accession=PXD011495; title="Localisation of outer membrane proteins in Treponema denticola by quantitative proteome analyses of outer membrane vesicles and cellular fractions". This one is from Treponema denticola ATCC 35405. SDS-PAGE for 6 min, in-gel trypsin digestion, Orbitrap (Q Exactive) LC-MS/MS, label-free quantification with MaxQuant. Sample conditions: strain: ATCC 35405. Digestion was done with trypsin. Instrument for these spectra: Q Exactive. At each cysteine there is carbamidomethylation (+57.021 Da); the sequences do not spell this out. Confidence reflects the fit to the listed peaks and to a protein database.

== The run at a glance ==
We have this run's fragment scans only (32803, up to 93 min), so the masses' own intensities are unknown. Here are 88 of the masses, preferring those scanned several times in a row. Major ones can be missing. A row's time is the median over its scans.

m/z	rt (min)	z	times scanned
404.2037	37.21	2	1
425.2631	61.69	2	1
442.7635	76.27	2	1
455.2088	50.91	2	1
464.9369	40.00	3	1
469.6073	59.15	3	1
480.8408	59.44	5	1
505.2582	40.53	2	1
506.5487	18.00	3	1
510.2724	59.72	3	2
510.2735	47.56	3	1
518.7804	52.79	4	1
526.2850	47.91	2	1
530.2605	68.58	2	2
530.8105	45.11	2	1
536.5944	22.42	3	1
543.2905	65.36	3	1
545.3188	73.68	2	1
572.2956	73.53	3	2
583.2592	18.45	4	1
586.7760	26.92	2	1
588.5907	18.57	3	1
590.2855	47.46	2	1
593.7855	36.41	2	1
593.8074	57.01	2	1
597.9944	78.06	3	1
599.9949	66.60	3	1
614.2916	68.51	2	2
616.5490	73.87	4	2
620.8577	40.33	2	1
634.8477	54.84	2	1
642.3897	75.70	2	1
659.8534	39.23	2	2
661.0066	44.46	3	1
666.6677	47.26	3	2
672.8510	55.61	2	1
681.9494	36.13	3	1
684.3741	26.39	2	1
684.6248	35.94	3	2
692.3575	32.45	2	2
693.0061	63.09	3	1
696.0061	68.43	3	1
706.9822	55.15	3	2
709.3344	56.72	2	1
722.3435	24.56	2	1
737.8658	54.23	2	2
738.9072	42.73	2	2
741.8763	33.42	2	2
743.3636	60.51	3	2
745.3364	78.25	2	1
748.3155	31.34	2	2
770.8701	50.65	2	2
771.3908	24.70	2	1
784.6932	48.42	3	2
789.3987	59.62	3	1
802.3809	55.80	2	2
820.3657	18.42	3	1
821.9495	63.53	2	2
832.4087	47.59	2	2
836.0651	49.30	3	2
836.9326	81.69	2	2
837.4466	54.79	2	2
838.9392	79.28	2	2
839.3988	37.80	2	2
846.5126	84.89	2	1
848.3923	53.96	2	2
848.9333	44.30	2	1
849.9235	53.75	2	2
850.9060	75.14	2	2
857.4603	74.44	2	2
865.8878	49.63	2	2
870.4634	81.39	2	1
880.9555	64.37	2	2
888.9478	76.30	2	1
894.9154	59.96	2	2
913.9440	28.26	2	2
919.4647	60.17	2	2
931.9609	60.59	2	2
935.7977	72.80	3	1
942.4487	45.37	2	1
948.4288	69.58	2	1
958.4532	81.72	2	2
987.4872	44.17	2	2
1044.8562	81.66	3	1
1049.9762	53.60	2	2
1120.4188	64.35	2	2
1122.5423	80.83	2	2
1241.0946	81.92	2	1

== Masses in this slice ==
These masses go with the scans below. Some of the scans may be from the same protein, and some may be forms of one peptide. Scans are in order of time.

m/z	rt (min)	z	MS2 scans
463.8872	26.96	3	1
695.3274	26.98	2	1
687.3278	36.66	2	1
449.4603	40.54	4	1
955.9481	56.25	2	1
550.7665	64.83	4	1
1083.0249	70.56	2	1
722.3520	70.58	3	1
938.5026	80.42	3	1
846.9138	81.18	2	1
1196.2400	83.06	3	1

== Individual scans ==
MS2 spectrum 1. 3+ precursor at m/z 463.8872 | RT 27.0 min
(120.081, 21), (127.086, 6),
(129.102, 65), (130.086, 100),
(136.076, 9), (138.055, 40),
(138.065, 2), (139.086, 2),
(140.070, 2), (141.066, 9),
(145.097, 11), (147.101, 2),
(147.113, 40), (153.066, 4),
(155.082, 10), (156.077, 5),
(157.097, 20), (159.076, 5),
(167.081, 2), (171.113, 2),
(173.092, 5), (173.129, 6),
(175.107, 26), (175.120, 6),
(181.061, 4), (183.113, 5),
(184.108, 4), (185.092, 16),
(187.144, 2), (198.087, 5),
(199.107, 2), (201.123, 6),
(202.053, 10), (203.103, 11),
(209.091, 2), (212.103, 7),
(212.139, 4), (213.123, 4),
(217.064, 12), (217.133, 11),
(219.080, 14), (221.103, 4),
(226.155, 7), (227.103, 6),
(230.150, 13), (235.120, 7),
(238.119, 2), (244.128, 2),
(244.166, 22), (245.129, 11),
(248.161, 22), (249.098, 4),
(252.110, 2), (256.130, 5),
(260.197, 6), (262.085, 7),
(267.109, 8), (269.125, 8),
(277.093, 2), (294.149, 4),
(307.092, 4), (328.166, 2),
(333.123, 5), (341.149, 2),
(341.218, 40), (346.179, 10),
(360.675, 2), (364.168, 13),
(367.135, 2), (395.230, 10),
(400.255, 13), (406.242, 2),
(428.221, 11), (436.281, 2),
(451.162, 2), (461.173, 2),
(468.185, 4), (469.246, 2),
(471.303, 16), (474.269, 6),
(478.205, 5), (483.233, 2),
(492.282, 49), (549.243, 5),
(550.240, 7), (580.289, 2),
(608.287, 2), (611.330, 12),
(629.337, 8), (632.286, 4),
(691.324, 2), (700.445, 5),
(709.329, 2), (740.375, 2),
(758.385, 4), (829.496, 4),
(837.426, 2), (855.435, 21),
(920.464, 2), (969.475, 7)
Peptide call: TTAM[Oxidation]NPEHPFTK (almost certain)
Protein: Pyruvate-ferredoxin oxidoreductase (TDE_2198, Q73KL9)
Peak labels:
y1-NH3: 130.086
y1-H2O: 129.102
y4: 492.282
y1: 147.113
a2: 175.107
y2: 248.161
y7: 855.435
imm F: 120.081
b2-H2O: 185.092
int AM[Oxidation]: 219.080
y2-H2O: 230.150
y5-H2O: 611.330
int PF: 245.129
y7 2+: 428.221
b2: 203.103
int PF-CO: 217.133
int TA-CO: 145.097
int TA-H2O: 155.082
int PFT: 346.179
y3: 395.230
y5: 629.337
int EH: 267.109
int NP: 212.103
int HP: 235.120
y8: 969.475
y9-NH3 2+: 550.240
int M[Oxidation]N: 262.085
y4-H2O: 474.269
int PE: 227.103
b3-H2O: 256.130
int NPEH: 478.205
int AM[Oxidation]N: 333.123
int TA: 173.092
int NP-CO: 184.108
int EH-H2O: 249.098
y6: 758.385
y7-H2O: 837.426
int NPE: 341.149
int PFT-H2O: 328.166
int PEHPFT: 709.329
int PE-CO: 199.107
y6-H2O: 740.375
int HPFT: 483.233
int PEHPF: 608.287
int PE-H2O: 209.091

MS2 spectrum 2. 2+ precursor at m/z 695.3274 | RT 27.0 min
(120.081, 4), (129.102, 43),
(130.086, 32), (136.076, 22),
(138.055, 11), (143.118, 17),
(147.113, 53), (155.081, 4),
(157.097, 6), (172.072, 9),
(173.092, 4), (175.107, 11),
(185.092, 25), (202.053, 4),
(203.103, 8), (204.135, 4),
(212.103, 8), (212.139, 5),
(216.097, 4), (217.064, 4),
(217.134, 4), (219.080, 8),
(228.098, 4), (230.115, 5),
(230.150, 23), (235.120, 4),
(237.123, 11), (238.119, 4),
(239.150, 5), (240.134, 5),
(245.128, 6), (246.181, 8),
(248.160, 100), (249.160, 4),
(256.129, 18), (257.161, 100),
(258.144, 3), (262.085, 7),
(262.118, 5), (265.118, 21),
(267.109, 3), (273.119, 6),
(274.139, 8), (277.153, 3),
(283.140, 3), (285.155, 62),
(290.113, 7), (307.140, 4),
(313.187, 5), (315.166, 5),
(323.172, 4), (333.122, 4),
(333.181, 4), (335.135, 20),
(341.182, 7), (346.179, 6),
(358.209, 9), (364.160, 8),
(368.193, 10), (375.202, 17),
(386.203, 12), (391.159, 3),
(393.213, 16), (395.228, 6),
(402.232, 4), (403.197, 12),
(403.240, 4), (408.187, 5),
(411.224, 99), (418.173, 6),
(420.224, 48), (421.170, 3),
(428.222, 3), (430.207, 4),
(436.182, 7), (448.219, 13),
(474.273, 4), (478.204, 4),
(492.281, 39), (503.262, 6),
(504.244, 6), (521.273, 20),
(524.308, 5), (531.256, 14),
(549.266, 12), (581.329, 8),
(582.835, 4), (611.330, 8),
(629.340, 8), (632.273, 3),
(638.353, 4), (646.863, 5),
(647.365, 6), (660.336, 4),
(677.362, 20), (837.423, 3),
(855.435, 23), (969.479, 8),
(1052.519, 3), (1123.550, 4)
Same neutral mass as scan 1, at another charge and at about the same time. The peaks in common include that scan's y1, y2, y3, y4, y5, y7, y7 2+ and y8.
Peptide call: TTAM[Oxidation]NPEHPFTK (almost certain)
Protein: Pyruvate-ferredoxin oxidoreductase (TDE_2198, Q73KL9)
Peak labels:
y2: 248.160
y1: 147.113
y1-H2O: 129.102
y4: 492.281
y1-NH3: 130.086
b2-H2O: 185.092
y2-H2O: 230.150
y7: 855.435
b3-H2O: 256.129
a2: 175.107
y5: 629.340
int PEH: 364.160
y5-H2O: 611.330
b2: 203.103
b3: 274.139
y8: 969.479
y3: 395.228
y10-CH4SO: 1123.550
int NPEH: 478.204
imm F: 120.081
y4-H2O: 474.273
int AM[Oxidation]N: 333.122
b4: 421.170
y7 2+: 428.222
y9-CH4SO: 1052.519
y7-H2O: 837.423
b6: 632.273

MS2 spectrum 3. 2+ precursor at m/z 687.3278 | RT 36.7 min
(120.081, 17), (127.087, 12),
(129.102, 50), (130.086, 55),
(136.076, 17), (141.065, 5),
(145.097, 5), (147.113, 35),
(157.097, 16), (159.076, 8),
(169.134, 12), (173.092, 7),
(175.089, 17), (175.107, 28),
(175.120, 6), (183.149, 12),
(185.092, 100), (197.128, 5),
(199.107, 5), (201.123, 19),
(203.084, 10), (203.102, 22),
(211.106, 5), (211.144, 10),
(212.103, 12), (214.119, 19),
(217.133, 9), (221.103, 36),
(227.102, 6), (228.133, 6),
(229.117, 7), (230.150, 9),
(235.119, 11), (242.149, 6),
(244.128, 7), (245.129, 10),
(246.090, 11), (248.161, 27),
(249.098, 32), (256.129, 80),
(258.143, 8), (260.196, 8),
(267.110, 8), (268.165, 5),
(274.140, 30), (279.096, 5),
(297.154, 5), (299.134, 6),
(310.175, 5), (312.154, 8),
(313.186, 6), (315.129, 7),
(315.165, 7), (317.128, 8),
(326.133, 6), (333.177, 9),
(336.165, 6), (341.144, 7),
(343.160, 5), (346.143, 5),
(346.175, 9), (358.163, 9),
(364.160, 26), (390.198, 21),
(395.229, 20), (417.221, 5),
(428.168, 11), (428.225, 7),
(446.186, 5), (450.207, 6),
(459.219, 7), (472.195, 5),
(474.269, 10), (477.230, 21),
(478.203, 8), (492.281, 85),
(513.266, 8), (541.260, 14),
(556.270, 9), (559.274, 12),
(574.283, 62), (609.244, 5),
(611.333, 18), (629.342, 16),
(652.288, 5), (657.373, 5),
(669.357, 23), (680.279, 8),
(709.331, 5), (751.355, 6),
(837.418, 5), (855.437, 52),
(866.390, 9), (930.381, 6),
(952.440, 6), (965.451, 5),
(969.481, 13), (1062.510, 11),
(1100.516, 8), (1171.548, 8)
Against scan 1, this peptide measures about 16.00 Da lighter. Recurring here: scan 1's y1, y2, y3, y4, y5, y7, y7 2+ and y8.
Peptide call: TTAMNPEHPFTK (almost certain)
Protein: Pyruvate-ferredoxin oxidoreductase (TDE_2198, Q73KL9)
Peak labels:
b2-H2O: 185.092
y4: 492.281
b3-H2O: 256.129
y1-NH3: 130.086
y7: 855.437
y1-H2O: 129.102
y1: 147.113
int EH-H2O: 249.098
b3: 274.140
a2: 175.107
y2: 248.161
int PEH: 364.160
b2: 203.102
y3: 395.229
y5-H2O: 611.333
imm F: 120.081
int AM-CO: 175.089
y5: 629.342
y8: 969.481
int NP: 212.103
int MN: 246.090
int HP: 235.119
int AM: 203.084
y4-H2O: 474.269
int PF: 245.129
int PF-CO: 217.133
int PFT: 346.175
y2-H2O: 230.150
int EH: 267.110
y9: 1100.516
int NPEH: 478.203
y10: 1171.548
int AMN: 317.128
int TA: 173.092
y7 2+: 428.225
int NPE: 341.144
int PE: 227.102
int TA-CO: 145.097
int PE-CO: 199.107
int PEHPFT: 709.331
y7-H2O: 837.418

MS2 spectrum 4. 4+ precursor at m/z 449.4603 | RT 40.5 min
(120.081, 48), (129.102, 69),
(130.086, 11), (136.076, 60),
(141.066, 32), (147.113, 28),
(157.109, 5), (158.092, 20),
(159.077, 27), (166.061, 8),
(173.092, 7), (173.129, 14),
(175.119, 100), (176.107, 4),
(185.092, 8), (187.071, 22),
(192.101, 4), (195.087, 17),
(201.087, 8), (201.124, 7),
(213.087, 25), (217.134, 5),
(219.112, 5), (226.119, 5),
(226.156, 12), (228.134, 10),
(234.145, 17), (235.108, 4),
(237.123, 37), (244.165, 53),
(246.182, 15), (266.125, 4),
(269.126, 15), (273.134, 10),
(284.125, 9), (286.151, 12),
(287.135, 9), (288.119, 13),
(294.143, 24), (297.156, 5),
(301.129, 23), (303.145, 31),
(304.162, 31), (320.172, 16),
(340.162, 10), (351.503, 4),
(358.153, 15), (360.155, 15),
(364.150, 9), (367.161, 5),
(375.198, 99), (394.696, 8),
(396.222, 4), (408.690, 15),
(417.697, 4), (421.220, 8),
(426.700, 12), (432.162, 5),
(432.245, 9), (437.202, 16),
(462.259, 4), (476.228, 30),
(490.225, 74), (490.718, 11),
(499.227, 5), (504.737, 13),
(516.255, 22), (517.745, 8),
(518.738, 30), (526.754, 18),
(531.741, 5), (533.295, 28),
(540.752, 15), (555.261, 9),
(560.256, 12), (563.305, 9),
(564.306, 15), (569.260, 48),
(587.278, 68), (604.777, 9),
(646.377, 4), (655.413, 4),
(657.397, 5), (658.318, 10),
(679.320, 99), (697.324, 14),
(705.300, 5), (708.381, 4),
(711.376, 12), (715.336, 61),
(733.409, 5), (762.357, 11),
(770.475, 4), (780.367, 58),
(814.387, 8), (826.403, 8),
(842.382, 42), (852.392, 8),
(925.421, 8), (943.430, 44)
Peptide call: TYRPFDYHGAPDAER (almost certain)
Protein: Pyruvate-ferredoxin oxidoreductase (TDE_2198, Q73KL9)
Peak labels:
y1: 175.119
y3: 375.198
y4: 490.225
y5: 587.278
y7: 715.336
imm Y: 136.076
b6: 780.367
b9 2+: 569.260
imm F: 120.081
b7: 943.430
a2: 237.123
y2: 304.162
int DA-CO: 159.077
int PD: 213.087
y5 2+: 294.143
int YH: 301.129
int RPFD: 516.255
int DA: 187.071
y1-NH3: 158.092
int HG: 195.087
int YR: 320.172
int PFD: 360.155
int YHG: 358.153
b8 2+: 540.752
y7-H2O: 697.324
y8 2+: 426.700
y2-H2O: 286.151
b9-H2O 2+: 560.256
b6-H2O: 762.357
y6: 658.318
int YH-CO: 273.134
int APD: 284.125
y2-NH3: 287.135
b10 2+: 604.777
b3: 421.220
b7-H2O: 925.421
y8: 852.392
int AE: 201.087
int PD-CO: 185.092
int AE-CO: 173.092
y9-H2O 2+: 499.227
int GAP: 226.119
y1-H2O: 157.109
b8-H2O 2+: 531.741
int HGA: 266.125
y8-H2O 2+: 417.697

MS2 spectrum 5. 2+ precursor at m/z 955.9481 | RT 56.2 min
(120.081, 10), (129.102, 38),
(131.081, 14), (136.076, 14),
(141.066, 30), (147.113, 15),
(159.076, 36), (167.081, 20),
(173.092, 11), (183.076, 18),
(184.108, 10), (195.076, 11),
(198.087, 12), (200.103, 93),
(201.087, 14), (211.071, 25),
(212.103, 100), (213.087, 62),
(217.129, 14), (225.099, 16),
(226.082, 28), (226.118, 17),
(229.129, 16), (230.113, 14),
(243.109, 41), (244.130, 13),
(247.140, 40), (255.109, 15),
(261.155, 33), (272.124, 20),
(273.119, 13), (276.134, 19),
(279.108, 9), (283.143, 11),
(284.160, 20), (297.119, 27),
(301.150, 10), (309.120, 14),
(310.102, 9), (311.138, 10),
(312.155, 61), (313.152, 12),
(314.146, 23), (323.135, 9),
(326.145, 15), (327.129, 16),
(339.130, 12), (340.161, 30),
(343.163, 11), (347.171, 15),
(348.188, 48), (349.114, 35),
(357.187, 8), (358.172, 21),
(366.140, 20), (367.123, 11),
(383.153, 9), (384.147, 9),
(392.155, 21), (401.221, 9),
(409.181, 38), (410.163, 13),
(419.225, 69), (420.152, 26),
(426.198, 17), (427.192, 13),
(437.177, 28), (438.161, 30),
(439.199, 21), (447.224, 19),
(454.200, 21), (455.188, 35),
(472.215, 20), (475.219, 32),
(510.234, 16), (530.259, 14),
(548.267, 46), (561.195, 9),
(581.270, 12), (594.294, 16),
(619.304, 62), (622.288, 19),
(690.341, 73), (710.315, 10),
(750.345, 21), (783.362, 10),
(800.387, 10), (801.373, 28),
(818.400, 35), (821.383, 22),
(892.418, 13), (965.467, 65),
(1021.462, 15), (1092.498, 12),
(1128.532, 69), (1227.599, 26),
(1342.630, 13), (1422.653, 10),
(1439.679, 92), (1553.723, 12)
Peptide call: GTAQNPDVYFQAAEASNK (almost certain)
Protein: Pyruvate-ferredoxin oxidoreductase (TDE_2198, Q73KL9)
Peak labels:
b3-H2O: 212.103
int AQ: 200.103
y13: 1439.679
y7: 690.341
y4: 419.225
y10: 1128.532
y9: 965.467
int PD: 213.087
y6: 619.304
int PDV: 312.155
y3: 348.188
y5: 548.267
int QN: 243.109
y1-H2O: 129.102
b2: 159.076
y8: 818.400
b5-NH3: 455.188
y2: 261.155
int PDVY: 475.219
b4-H2O: 340.161
b2-H2O: 141.066
y8-NH3: 801.373
y11: 1227.599
int AQN: 314.146
b4: 358.172
b5-H2O: 454.200
int YFQ: 439.199
int PDVYFQ: 750.345
int AAE: 272.124
b5: 472.215
int FQ: 276.134
int PDVYF: 622.288
int AE-H2O: 183.076
int NPDV: 426.198
int YFQA: 510.234
int NPD: 327.129
int FQA: 347.171
y1: 147.113
int ASN-H2O: 255.109
b3: 230.113
imm Y: 136.076
a2: 131.081
int AE: 201.087
y5-H2O: 530.259
y12: 1342.630
y2-NH3: 244.130
int ASN: 273.119
y14: 1553.723
int AAEA: 343.163
int TA: 173.092
int YF-CO: 283.143
int YF: 311.138
y8-H2O: 800.387
b8: 783.362
y13-NH3: 1422.653
imm F: 120.081
int TAQ: 301.150

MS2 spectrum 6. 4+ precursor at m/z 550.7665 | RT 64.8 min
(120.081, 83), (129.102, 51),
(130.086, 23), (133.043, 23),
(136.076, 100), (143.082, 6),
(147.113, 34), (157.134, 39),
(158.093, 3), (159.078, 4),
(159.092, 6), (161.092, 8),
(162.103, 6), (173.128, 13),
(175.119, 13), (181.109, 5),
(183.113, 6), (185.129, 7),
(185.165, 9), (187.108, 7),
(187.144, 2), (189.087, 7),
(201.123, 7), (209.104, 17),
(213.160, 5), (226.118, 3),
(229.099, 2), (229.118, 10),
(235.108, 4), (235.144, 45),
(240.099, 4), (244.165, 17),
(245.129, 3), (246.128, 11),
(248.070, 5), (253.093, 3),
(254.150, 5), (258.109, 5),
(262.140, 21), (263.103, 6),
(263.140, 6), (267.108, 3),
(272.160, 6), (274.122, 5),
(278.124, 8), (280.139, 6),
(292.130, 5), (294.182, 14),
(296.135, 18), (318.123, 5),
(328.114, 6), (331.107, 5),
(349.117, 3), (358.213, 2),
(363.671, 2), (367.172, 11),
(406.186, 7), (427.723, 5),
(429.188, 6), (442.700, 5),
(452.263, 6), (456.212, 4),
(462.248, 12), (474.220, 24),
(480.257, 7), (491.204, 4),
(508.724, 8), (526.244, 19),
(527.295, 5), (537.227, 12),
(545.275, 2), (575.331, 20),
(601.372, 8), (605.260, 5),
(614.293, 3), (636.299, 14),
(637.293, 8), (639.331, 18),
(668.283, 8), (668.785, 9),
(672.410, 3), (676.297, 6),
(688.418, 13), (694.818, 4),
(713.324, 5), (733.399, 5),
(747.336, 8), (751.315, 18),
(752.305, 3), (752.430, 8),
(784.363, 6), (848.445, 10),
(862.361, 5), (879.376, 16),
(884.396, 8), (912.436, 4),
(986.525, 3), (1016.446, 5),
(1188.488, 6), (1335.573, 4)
Peptide call: ALSAHALSIFGDHQDVMACR with an M+1 precursor (almost certain)
Protein: Pyruvate-ferredoxin oxidoreductase (TDE_2198, Q73KL9)
Peak labels:
imm F: 120.081
a2: 157.134
imm C(cam): 133.043
int SAH: 296.135
a3: 244.165
y7: 879.376
y5: 636.299
y1: 175.119
y4: 537.227
b5-H2O: 462.248
int SAHA: 367.172
y11 2+ isotope: 668.785
y11 2+: 668.283
int SAH-H2O: 278.124
y8 2+: 508.724
b2: 185.129
b5: 480.257
y3: 406.186
y10: 1188.488
a5: 452.263
b3: 272.160
int AHA: 280.139
b3-H2O: 254.150
y2-NH3: 318.123
y8: 1016.446
b8-H2O: 733.399
y7-NH3: 862.361
y1-NH3: 158.093

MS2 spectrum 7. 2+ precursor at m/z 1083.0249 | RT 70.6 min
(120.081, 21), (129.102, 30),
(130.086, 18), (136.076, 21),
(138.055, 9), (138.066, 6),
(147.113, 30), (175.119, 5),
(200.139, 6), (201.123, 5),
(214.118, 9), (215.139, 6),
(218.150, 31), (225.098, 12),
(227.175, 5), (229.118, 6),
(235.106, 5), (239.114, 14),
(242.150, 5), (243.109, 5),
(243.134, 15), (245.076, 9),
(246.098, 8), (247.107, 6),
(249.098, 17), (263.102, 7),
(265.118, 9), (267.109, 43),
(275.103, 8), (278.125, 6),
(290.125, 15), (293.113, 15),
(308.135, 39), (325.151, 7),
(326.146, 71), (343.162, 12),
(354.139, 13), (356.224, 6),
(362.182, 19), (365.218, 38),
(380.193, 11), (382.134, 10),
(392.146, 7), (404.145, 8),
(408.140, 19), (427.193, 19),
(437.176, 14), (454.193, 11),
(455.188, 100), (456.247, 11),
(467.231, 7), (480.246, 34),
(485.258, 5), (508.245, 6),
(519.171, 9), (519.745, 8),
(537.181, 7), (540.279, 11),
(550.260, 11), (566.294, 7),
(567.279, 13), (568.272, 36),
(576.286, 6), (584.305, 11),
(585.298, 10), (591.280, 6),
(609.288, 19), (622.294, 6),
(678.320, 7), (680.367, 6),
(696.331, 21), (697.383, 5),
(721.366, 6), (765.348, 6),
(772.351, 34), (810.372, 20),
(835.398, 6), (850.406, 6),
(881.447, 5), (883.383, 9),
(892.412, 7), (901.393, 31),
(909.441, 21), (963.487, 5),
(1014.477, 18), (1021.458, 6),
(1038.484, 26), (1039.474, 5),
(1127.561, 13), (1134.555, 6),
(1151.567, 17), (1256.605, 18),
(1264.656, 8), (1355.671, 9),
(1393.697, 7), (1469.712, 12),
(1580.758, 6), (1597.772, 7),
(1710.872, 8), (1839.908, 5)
Peptide call: TSHELQNVELIEYEDFAK (almost certain)
Protein: Pyruvate-ferredoxin oxidoreductase (TDE_2198, Q73KL9)
Peak labels:
b4: 455.188
b3: 326.146
int HE: 267.109
b3-H2O: 308.135
y3: 365.218
b5: 568.272
y6: 772.351
y4: 480.246
y2: 218.150
y7: 901.393
y1: 147.113
y1-H2O: 129.102
b9: 1038.484
imm Y: 136.076
b6: 696.331
imm F: 120.081
b8: 909.441
b7: 810.372
int YED: 408.140
a4: 427.193
int HEL-H2O: 362.182
y5: 609.288
y1-NH3: 130.086
y10: 1256.605
y8: 1014.477
b10: 1151.567
int HE-H2O: 249.098
int EL: 243.134
int EY: 293.113
int HE-CO: 239.114
b4-H2O: 437.176
b10-H2O 2+: 567.279
int SHE: 354.139
y9: 1127.561
int NVE: 343.162
y12: 1469.712
int SH: 225.098
a5: 540.279
int HEL: 380.193
int NVEL: 456.247
b5-H2O: 550.260
int ED: 245.076
y11: 1355.671
int EY-CO: 265.118
int NV: 214.118
y7-H2O: 883.383
y14: 1710.872
b9 2+: 519.745
int EY-H2O: 275.103
b11: 1264.656
b12: 1393.697
int EYED: 537.181
int EDF: 392.146
b8-NH3: 892.412
y13: 1597.772
int NVE-H2O: 325.151
b6-H2O: 678.320
int DF: 263.102
y13-NH3: 1580.758
int VE: 229.118
y5-H2O: 591.280
b10 2+: 576.286
b9-NH3: 1021.458
int EL-CO: 215.139
y2-H2O: 200.139
int DF-CO: 235.106
y15: 1839.908
int QN: 243.109
int LQ: 242.150
int ELIE: 485.258
int LI: 227.175
y2-NH3: 201.123
a8: 881.447

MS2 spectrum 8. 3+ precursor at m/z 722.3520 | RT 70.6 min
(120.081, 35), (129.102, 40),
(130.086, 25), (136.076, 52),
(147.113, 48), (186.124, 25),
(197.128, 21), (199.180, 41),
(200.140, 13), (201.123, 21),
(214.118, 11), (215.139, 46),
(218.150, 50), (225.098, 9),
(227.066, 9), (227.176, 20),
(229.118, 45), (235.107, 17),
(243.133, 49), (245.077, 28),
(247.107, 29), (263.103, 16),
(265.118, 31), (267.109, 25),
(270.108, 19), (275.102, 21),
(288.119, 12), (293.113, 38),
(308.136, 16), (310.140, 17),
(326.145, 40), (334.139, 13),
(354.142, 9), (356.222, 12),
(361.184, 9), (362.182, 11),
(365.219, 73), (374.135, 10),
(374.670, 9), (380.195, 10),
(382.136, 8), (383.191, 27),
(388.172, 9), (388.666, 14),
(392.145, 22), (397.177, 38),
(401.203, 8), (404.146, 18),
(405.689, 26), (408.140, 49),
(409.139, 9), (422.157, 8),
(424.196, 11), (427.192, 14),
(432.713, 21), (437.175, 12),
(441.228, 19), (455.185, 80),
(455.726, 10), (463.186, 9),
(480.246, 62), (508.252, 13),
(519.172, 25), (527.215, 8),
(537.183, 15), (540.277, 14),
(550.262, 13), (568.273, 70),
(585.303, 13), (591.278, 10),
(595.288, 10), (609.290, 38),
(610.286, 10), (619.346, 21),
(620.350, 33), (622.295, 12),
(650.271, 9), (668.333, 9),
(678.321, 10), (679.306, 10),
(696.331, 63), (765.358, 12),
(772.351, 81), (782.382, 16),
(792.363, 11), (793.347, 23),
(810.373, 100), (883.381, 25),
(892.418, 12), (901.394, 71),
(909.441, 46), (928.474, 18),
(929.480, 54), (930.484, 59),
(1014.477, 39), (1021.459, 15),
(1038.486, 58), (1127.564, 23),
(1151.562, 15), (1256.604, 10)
The same neutral mass as scan 7, at another charge and at about the same time. Recurring here: scan 7's y3, y4, y5, y6, y7, y8, y9 and y10.
Peptide call: TSHELQNVELIEYEDFAK (almost certain)
Protein: Pyruvate-ferredoxin oxidoreductase (TDE_2198, Q73KL9)
Peak labels:
b7: 810.373
y6: 772.351
b4: 455.185
y3: 365.219
y7: 901.394
b5: 568.273
b6: 696.331
y4: 480.246
b9: 1038.486
imm Y: 136.076
y2: 218.150
int YED: 408.140
int EL: 243.133
y1: 147.113
int EL-CO: 215.139
b8: 909.441
int VE: 229.118
int LI-CO: 199.180
b3: 326.145
y1-H2O: 129.102
y8: 1014.477
int EY: 293.113
y5: 609.290
b7-NH3 2+: 397.177
imm F: 120.081
int EY-CO: 265.118
int ED: 245.077
b7 2+: 405.689
y7-H2O: 883.381
y1-NH3: 130.086
int NV-CO: 186.124
int HE: 267.109
b7-NH3: 793.347
y9: 1127.564
int EDF: 392.145
int EY-H2O: 275.102
y2-NH3: 201.123
int LI: 227.176
int EYE-H2O: 404.146
int DF-CO: 235.107
int DF: 263.103
b3-H2O: 308.136
a7: 782.382
b10: 1151.562
b9-NH3: 1021.459
int EYED: 537.183
a4: 427.192
a5: 540.277
int HELQ: 508.252
b5-H2O: 550.262
int DFA: 334.139
y2-H2O: 200.140
b4-H2O: 437.175
b8-NH3: 892.418
int HEL-H2O: 362.182
b7-H2O: 792.363
int NV: 214.118
y10: 1256.604
y5-H2O: 591.278
int EDF-H2O: 374.135
b6-NH3: 679.306
int HEL: 380.195
b6-H2O: 678.321
int SH: 225.098
int ED-H2O: 227.066
a6: 668.333
int SHE: 354.142
int EYE: 422.157

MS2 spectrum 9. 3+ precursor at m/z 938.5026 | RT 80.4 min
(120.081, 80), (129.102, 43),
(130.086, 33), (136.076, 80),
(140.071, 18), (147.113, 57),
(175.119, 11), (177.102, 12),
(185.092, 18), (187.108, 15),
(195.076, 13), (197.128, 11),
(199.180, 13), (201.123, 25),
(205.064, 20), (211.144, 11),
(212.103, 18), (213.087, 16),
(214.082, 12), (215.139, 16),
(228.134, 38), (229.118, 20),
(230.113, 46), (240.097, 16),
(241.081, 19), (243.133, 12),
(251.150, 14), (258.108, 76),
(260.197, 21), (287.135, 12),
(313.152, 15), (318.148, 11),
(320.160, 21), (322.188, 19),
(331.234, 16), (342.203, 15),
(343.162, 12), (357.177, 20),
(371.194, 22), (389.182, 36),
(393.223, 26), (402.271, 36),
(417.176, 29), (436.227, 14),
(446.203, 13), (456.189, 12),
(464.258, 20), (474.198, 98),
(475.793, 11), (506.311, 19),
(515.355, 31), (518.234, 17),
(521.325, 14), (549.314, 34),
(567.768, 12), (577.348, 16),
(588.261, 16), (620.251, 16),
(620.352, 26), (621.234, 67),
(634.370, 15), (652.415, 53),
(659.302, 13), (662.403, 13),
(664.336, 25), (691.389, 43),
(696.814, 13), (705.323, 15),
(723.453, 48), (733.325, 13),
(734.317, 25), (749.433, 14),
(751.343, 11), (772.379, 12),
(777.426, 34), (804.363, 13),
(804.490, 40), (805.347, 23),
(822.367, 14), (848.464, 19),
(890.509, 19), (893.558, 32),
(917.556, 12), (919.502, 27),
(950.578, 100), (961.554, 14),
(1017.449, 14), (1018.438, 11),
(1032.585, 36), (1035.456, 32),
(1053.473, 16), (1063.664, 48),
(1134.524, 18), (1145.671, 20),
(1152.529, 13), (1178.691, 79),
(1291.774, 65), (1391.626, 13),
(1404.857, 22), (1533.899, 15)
Peptide call: QTGFGM[Oxidation]LASGSVQEIIDLGGIAHLAAIK (almost certain)
Protein: Pyruvate-ferredoxin oxidoreductase (TDE_2198, Q73KL9)
Peak labels:
y10: 950.578
b5-NH3: 474.198
imm F: 120.081
y12: 1178.691
int QE: 258.108
b6-NH3: 621.234
y13: 1291.774
y1: 147.113
y6: 652.415
y11: 1063.664
y7: 723.453
b2: 230.113
y1-H2O: 129.102
int VQ: 228.134
y4: 402.271
y1-NH3: 130.086
b11-H2O: 1035.456
y9: 893.558
y5: 515.355
b4-NH3: 417.176
int AHLA: 393.223
int ID-CO: 201.123
b7-NH3: 734.317
b8-NH3: 805.347
int QEI: 371.194
y14: 1404.857
y2: 260.197
int VQE: 357.177
int ID: 229.118
int GM[Oxidation]: 205.064
int IAH: 322.188
b2-H2O: 212.103
b12-H2O: 1134.524
y3: 331.234
b2-NH3: 213.087
b11: 1053.473
int EI-CO: 215.139
int QE-H2O: 240.097
b6-H2O: 620.251
int IID: 342.203
int SV: 187.108
y15: 1533.899
int HL: 251.150
b14-H2O: 1391.626
b12: 1152.529
int DLGG: 343.162
b3: 287.135
int EI: 243.133
b7: 751.343
int GM[Oxidation]L: 318.148
y10 2+: 475.793

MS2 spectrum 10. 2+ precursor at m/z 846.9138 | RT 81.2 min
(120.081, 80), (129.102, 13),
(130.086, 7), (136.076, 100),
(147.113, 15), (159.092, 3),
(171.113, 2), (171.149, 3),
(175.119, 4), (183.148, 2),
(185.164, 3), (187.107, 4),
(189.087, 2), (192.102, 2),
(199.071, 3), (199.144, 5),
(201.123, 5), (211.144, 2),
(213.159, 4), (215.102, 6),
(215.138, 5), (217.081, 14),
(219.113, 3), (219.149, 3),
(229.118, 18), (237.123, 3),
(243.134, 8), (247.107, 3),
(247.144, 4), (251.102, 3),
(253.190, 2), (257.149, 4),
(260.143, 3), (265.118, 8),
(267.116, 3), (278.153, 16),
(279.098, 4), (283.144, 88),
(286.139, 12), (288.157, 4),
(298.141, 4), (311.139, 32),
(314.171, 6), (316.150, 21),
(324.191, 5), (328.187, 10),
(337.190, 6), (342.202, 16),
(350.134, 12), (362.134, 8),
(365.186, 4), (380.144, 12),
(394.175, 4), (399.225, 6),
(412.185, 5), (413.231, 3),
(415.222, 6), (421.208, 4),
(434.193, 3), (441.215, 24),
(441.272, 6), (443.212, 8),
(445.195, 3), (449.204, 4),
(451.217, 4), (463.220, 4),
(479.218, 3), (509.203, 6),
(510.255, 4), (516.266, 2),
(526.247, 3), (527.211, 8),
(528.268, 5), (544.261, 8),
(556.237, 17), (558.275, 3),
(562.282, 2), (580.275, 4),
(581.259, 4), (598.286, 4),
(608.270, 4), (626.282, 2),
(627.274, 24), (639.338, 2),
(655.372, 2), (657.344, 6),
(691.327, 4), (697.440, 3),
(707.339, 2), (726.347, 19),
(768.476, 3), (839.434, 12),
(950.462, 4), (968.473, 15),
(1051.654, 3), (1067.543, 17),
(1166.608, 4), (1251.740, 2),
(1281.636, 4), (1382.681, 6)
Peptide call: FYTDVVEIVADYMK (almost certain)
Protein: Pyruvate-ferredoxin oxidoreductase (TDE_2198, Q73KL9)
Peak labels:
imm Y: 136.076
a2: 283.144
imm F: 120.081
b2: 311.139
y5: 627.274
y3: 441.215
int TDV: 316.150
y6: 726.347
int VE: 229.118
y9: 1067.543
y4: 556.237
y2: 278.153
int VEI: 342.202
y8: 968.473
y1: 147.113
int TD: 217.081
y1-H2O: 129.102
int ADY: 350.134
y7: 839.434
int YTD: 380.144
int VAD: 286.139
int VVE: 328.187
int YTD-H2O: 362.134
int DVVE: 443.212
b4: 527.211
int EI: 243.134
int YT: 265.118
y1-NH3: 130.086
y12: 1382.681
int IVAD: 399.225
int VVEI: 441.272
int DVV: 314.171
b4-H2O: 509.203
int DV: 215.102
int VV: 199.144
b3: 412.185
int EI-CO: 215.138
int VEI-H2O: 324.191
int VE-CO: 201.123
int DY: 279.098
y8-H2O: 950.462
y11: 1281.636
a5: 598.286
int IV: 213.159
b5-H2O: 608.270
int VADY: 449.204
int DV-CO: 187.107
y10: 1166.608
int TDV-H2O: 298.141
b3-H2O: 394.175
int VV-CO: 171.149
int YT-H2O: 247.107
int DY-CO: 251.102
int IV-CO: 185.164
int YT-CO: 237.123
int TD-H2O: 199.071
y2-H2O: 260.143
int VA: 171.113
b5: 626.282
b6-H2O: 707.339
int TD-CO: 189.087

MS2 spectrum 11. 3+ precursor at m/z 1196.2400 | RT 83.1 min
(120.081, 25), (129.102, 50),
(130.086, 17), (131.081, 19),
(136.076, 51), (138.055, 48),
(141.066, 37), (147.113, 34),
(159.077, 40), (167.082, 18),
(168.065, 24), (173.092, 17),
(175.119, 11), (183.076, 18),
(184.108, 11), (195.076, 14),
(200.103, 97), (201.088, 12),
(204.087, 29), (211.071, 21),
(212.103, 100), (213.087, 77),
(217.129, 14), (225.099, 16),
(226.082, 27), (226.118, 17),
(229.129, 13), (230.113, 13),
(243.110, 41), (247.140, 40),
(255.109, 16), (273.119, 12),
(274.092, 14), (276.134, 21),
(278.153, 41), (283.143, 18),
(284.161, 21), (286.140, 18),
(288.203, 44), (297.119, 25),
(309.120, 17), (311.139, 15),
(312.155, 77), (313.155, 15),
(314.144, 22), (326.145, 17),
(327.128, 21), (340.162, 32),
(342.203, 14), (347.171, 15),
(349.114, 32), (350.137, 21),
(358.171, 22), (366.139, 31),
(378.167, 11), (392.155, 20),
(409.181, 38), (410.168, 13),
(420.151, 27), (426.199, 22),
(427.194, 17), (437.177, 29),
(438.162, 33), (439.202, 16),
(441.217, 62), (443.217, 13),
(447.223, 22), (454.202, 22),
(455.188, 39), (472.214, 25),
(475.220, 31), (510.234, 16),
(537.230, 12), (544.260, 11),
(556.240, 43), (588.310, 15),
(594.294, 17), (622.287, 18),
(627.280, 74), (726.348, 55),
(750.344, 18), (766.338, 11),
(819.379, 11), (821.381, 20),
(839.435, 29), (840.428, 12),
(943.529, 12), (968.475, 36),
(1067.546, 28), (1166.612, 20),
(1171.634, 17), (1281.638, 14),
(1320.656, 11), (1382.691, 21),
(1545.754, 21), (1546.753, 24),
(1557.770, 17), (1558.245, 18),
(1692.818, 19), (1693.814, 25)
Peptide call: GTAQNPDVYFQAAEASNKFYTDVVEIVADYMK with an M+2 precursor (highly likely)
Protein: Pyruvate-ferredoxin oxidoreductase (TDE_2198, Q73KL9)
Peak labels:
b3-H2O: 212.103
int PDV: 312.155
y5: 627.280
y3: 441.217
y6: 726.348
imm Y: 136.076
y1-H2O: 129.102
y4: 556.240
y2: 278.153
b2: 159.077
b5-NH3: 455.188
b2-H2O: 141.066
y8: 968.475
y1: 147.113
b4-H2O: 340.162
int PDVY: 475.220
y7: 839.435
y9: 1067.546
y14 isotope: 1693.814
imm F: 120.081
b5: 472.214
y13 isotope: 1546.753
b4: 358.171
int NPDV: 426.199
y5 2+: 314.144
b5-H2O: 454.202
y12: 1382.691
int NPD: 327.128
int ADY: 350.137
y13: 1545.754
y10: 1166.612
y14: 1692.818
a2: 131.081
int VAD: 286.140
int PDVYF: 622.287
int PDVYFQ: 750.344
y1-NH3: 130.086
int YFQA: 510.234
int ASN-H2O: 255.109
int FQA: 347.171
y11: 1281.638
int VEI: 342.203
b3: 230.113
int ASN: 273.119
int DVY: 378.167
b8-NH3: 766.338

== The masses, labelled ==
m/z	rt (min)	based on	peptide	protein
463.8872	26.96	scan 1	TTAM[Oxidation]NPEHPFTK	Pyruvate-ferredoxin oxidoreductase (Q73KL9)
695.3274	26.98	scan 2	TTAM[Oxidation]NPEHPFTK	Pyruvate-ferredoxin oxidoreductase (Q73KL9)
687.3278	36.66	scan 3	TTAMNPEHPFTK	Pyruvate-ferredoxin oxidoreductase (Q73KL9)
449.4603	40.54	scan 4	TYRPFDYHGAPDAER	Pyruvate-ferredoxin oxidoreductase (Q73KL9)
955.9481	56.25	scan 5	GTAQNPDVYFQAAEASNK	Pyruvate-ferredoxin oxidoreductase (Q73KL9)
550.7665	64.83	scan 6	ALSAHALSIFGDHQDVMACR with an M+1 precursor	Pyruvate-ferredoxin oxidoreductase (Q73KL9)
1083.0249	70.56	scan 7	TSHELQNVELIEYEDFAK	Pyruvate-ferredoxin oxidoreductase (Q73KL9)
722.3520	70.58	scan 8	TSHELQNVELIEYEDFAK	Pyruvate-ferredoxin oxidoreductase (Q73KL9)
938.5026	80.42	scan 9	QTGFGM[Oxidation]LASGSVQEIIDLGGIAHLAAIK	Pyruvate-ferredoxin oxidoreductase (Q73KL9)
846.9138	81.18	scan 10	FYTDVVEIVADYMK	Pyruvate-ferredoxin oxidoreductase (Q73KL9)
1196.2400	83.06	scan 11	GTAQNPDVYFQAAEASNKFYTDVVEIVADYMK with an M+2 precursor	Pyruvate-ferredoxin oxidoreductase (Q73KL9)

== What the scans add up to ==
- Scans 1, 2, 3, 4, 5, 6, 7, 8, 9, 10 and 11: 8 peptides of Pyruvate-ferredoxin oxidoreductase (TDE_2198, Q73KL9). These scans cover residues 115-162, 176-193, 205-248 and 257-271 of its 1201 residues.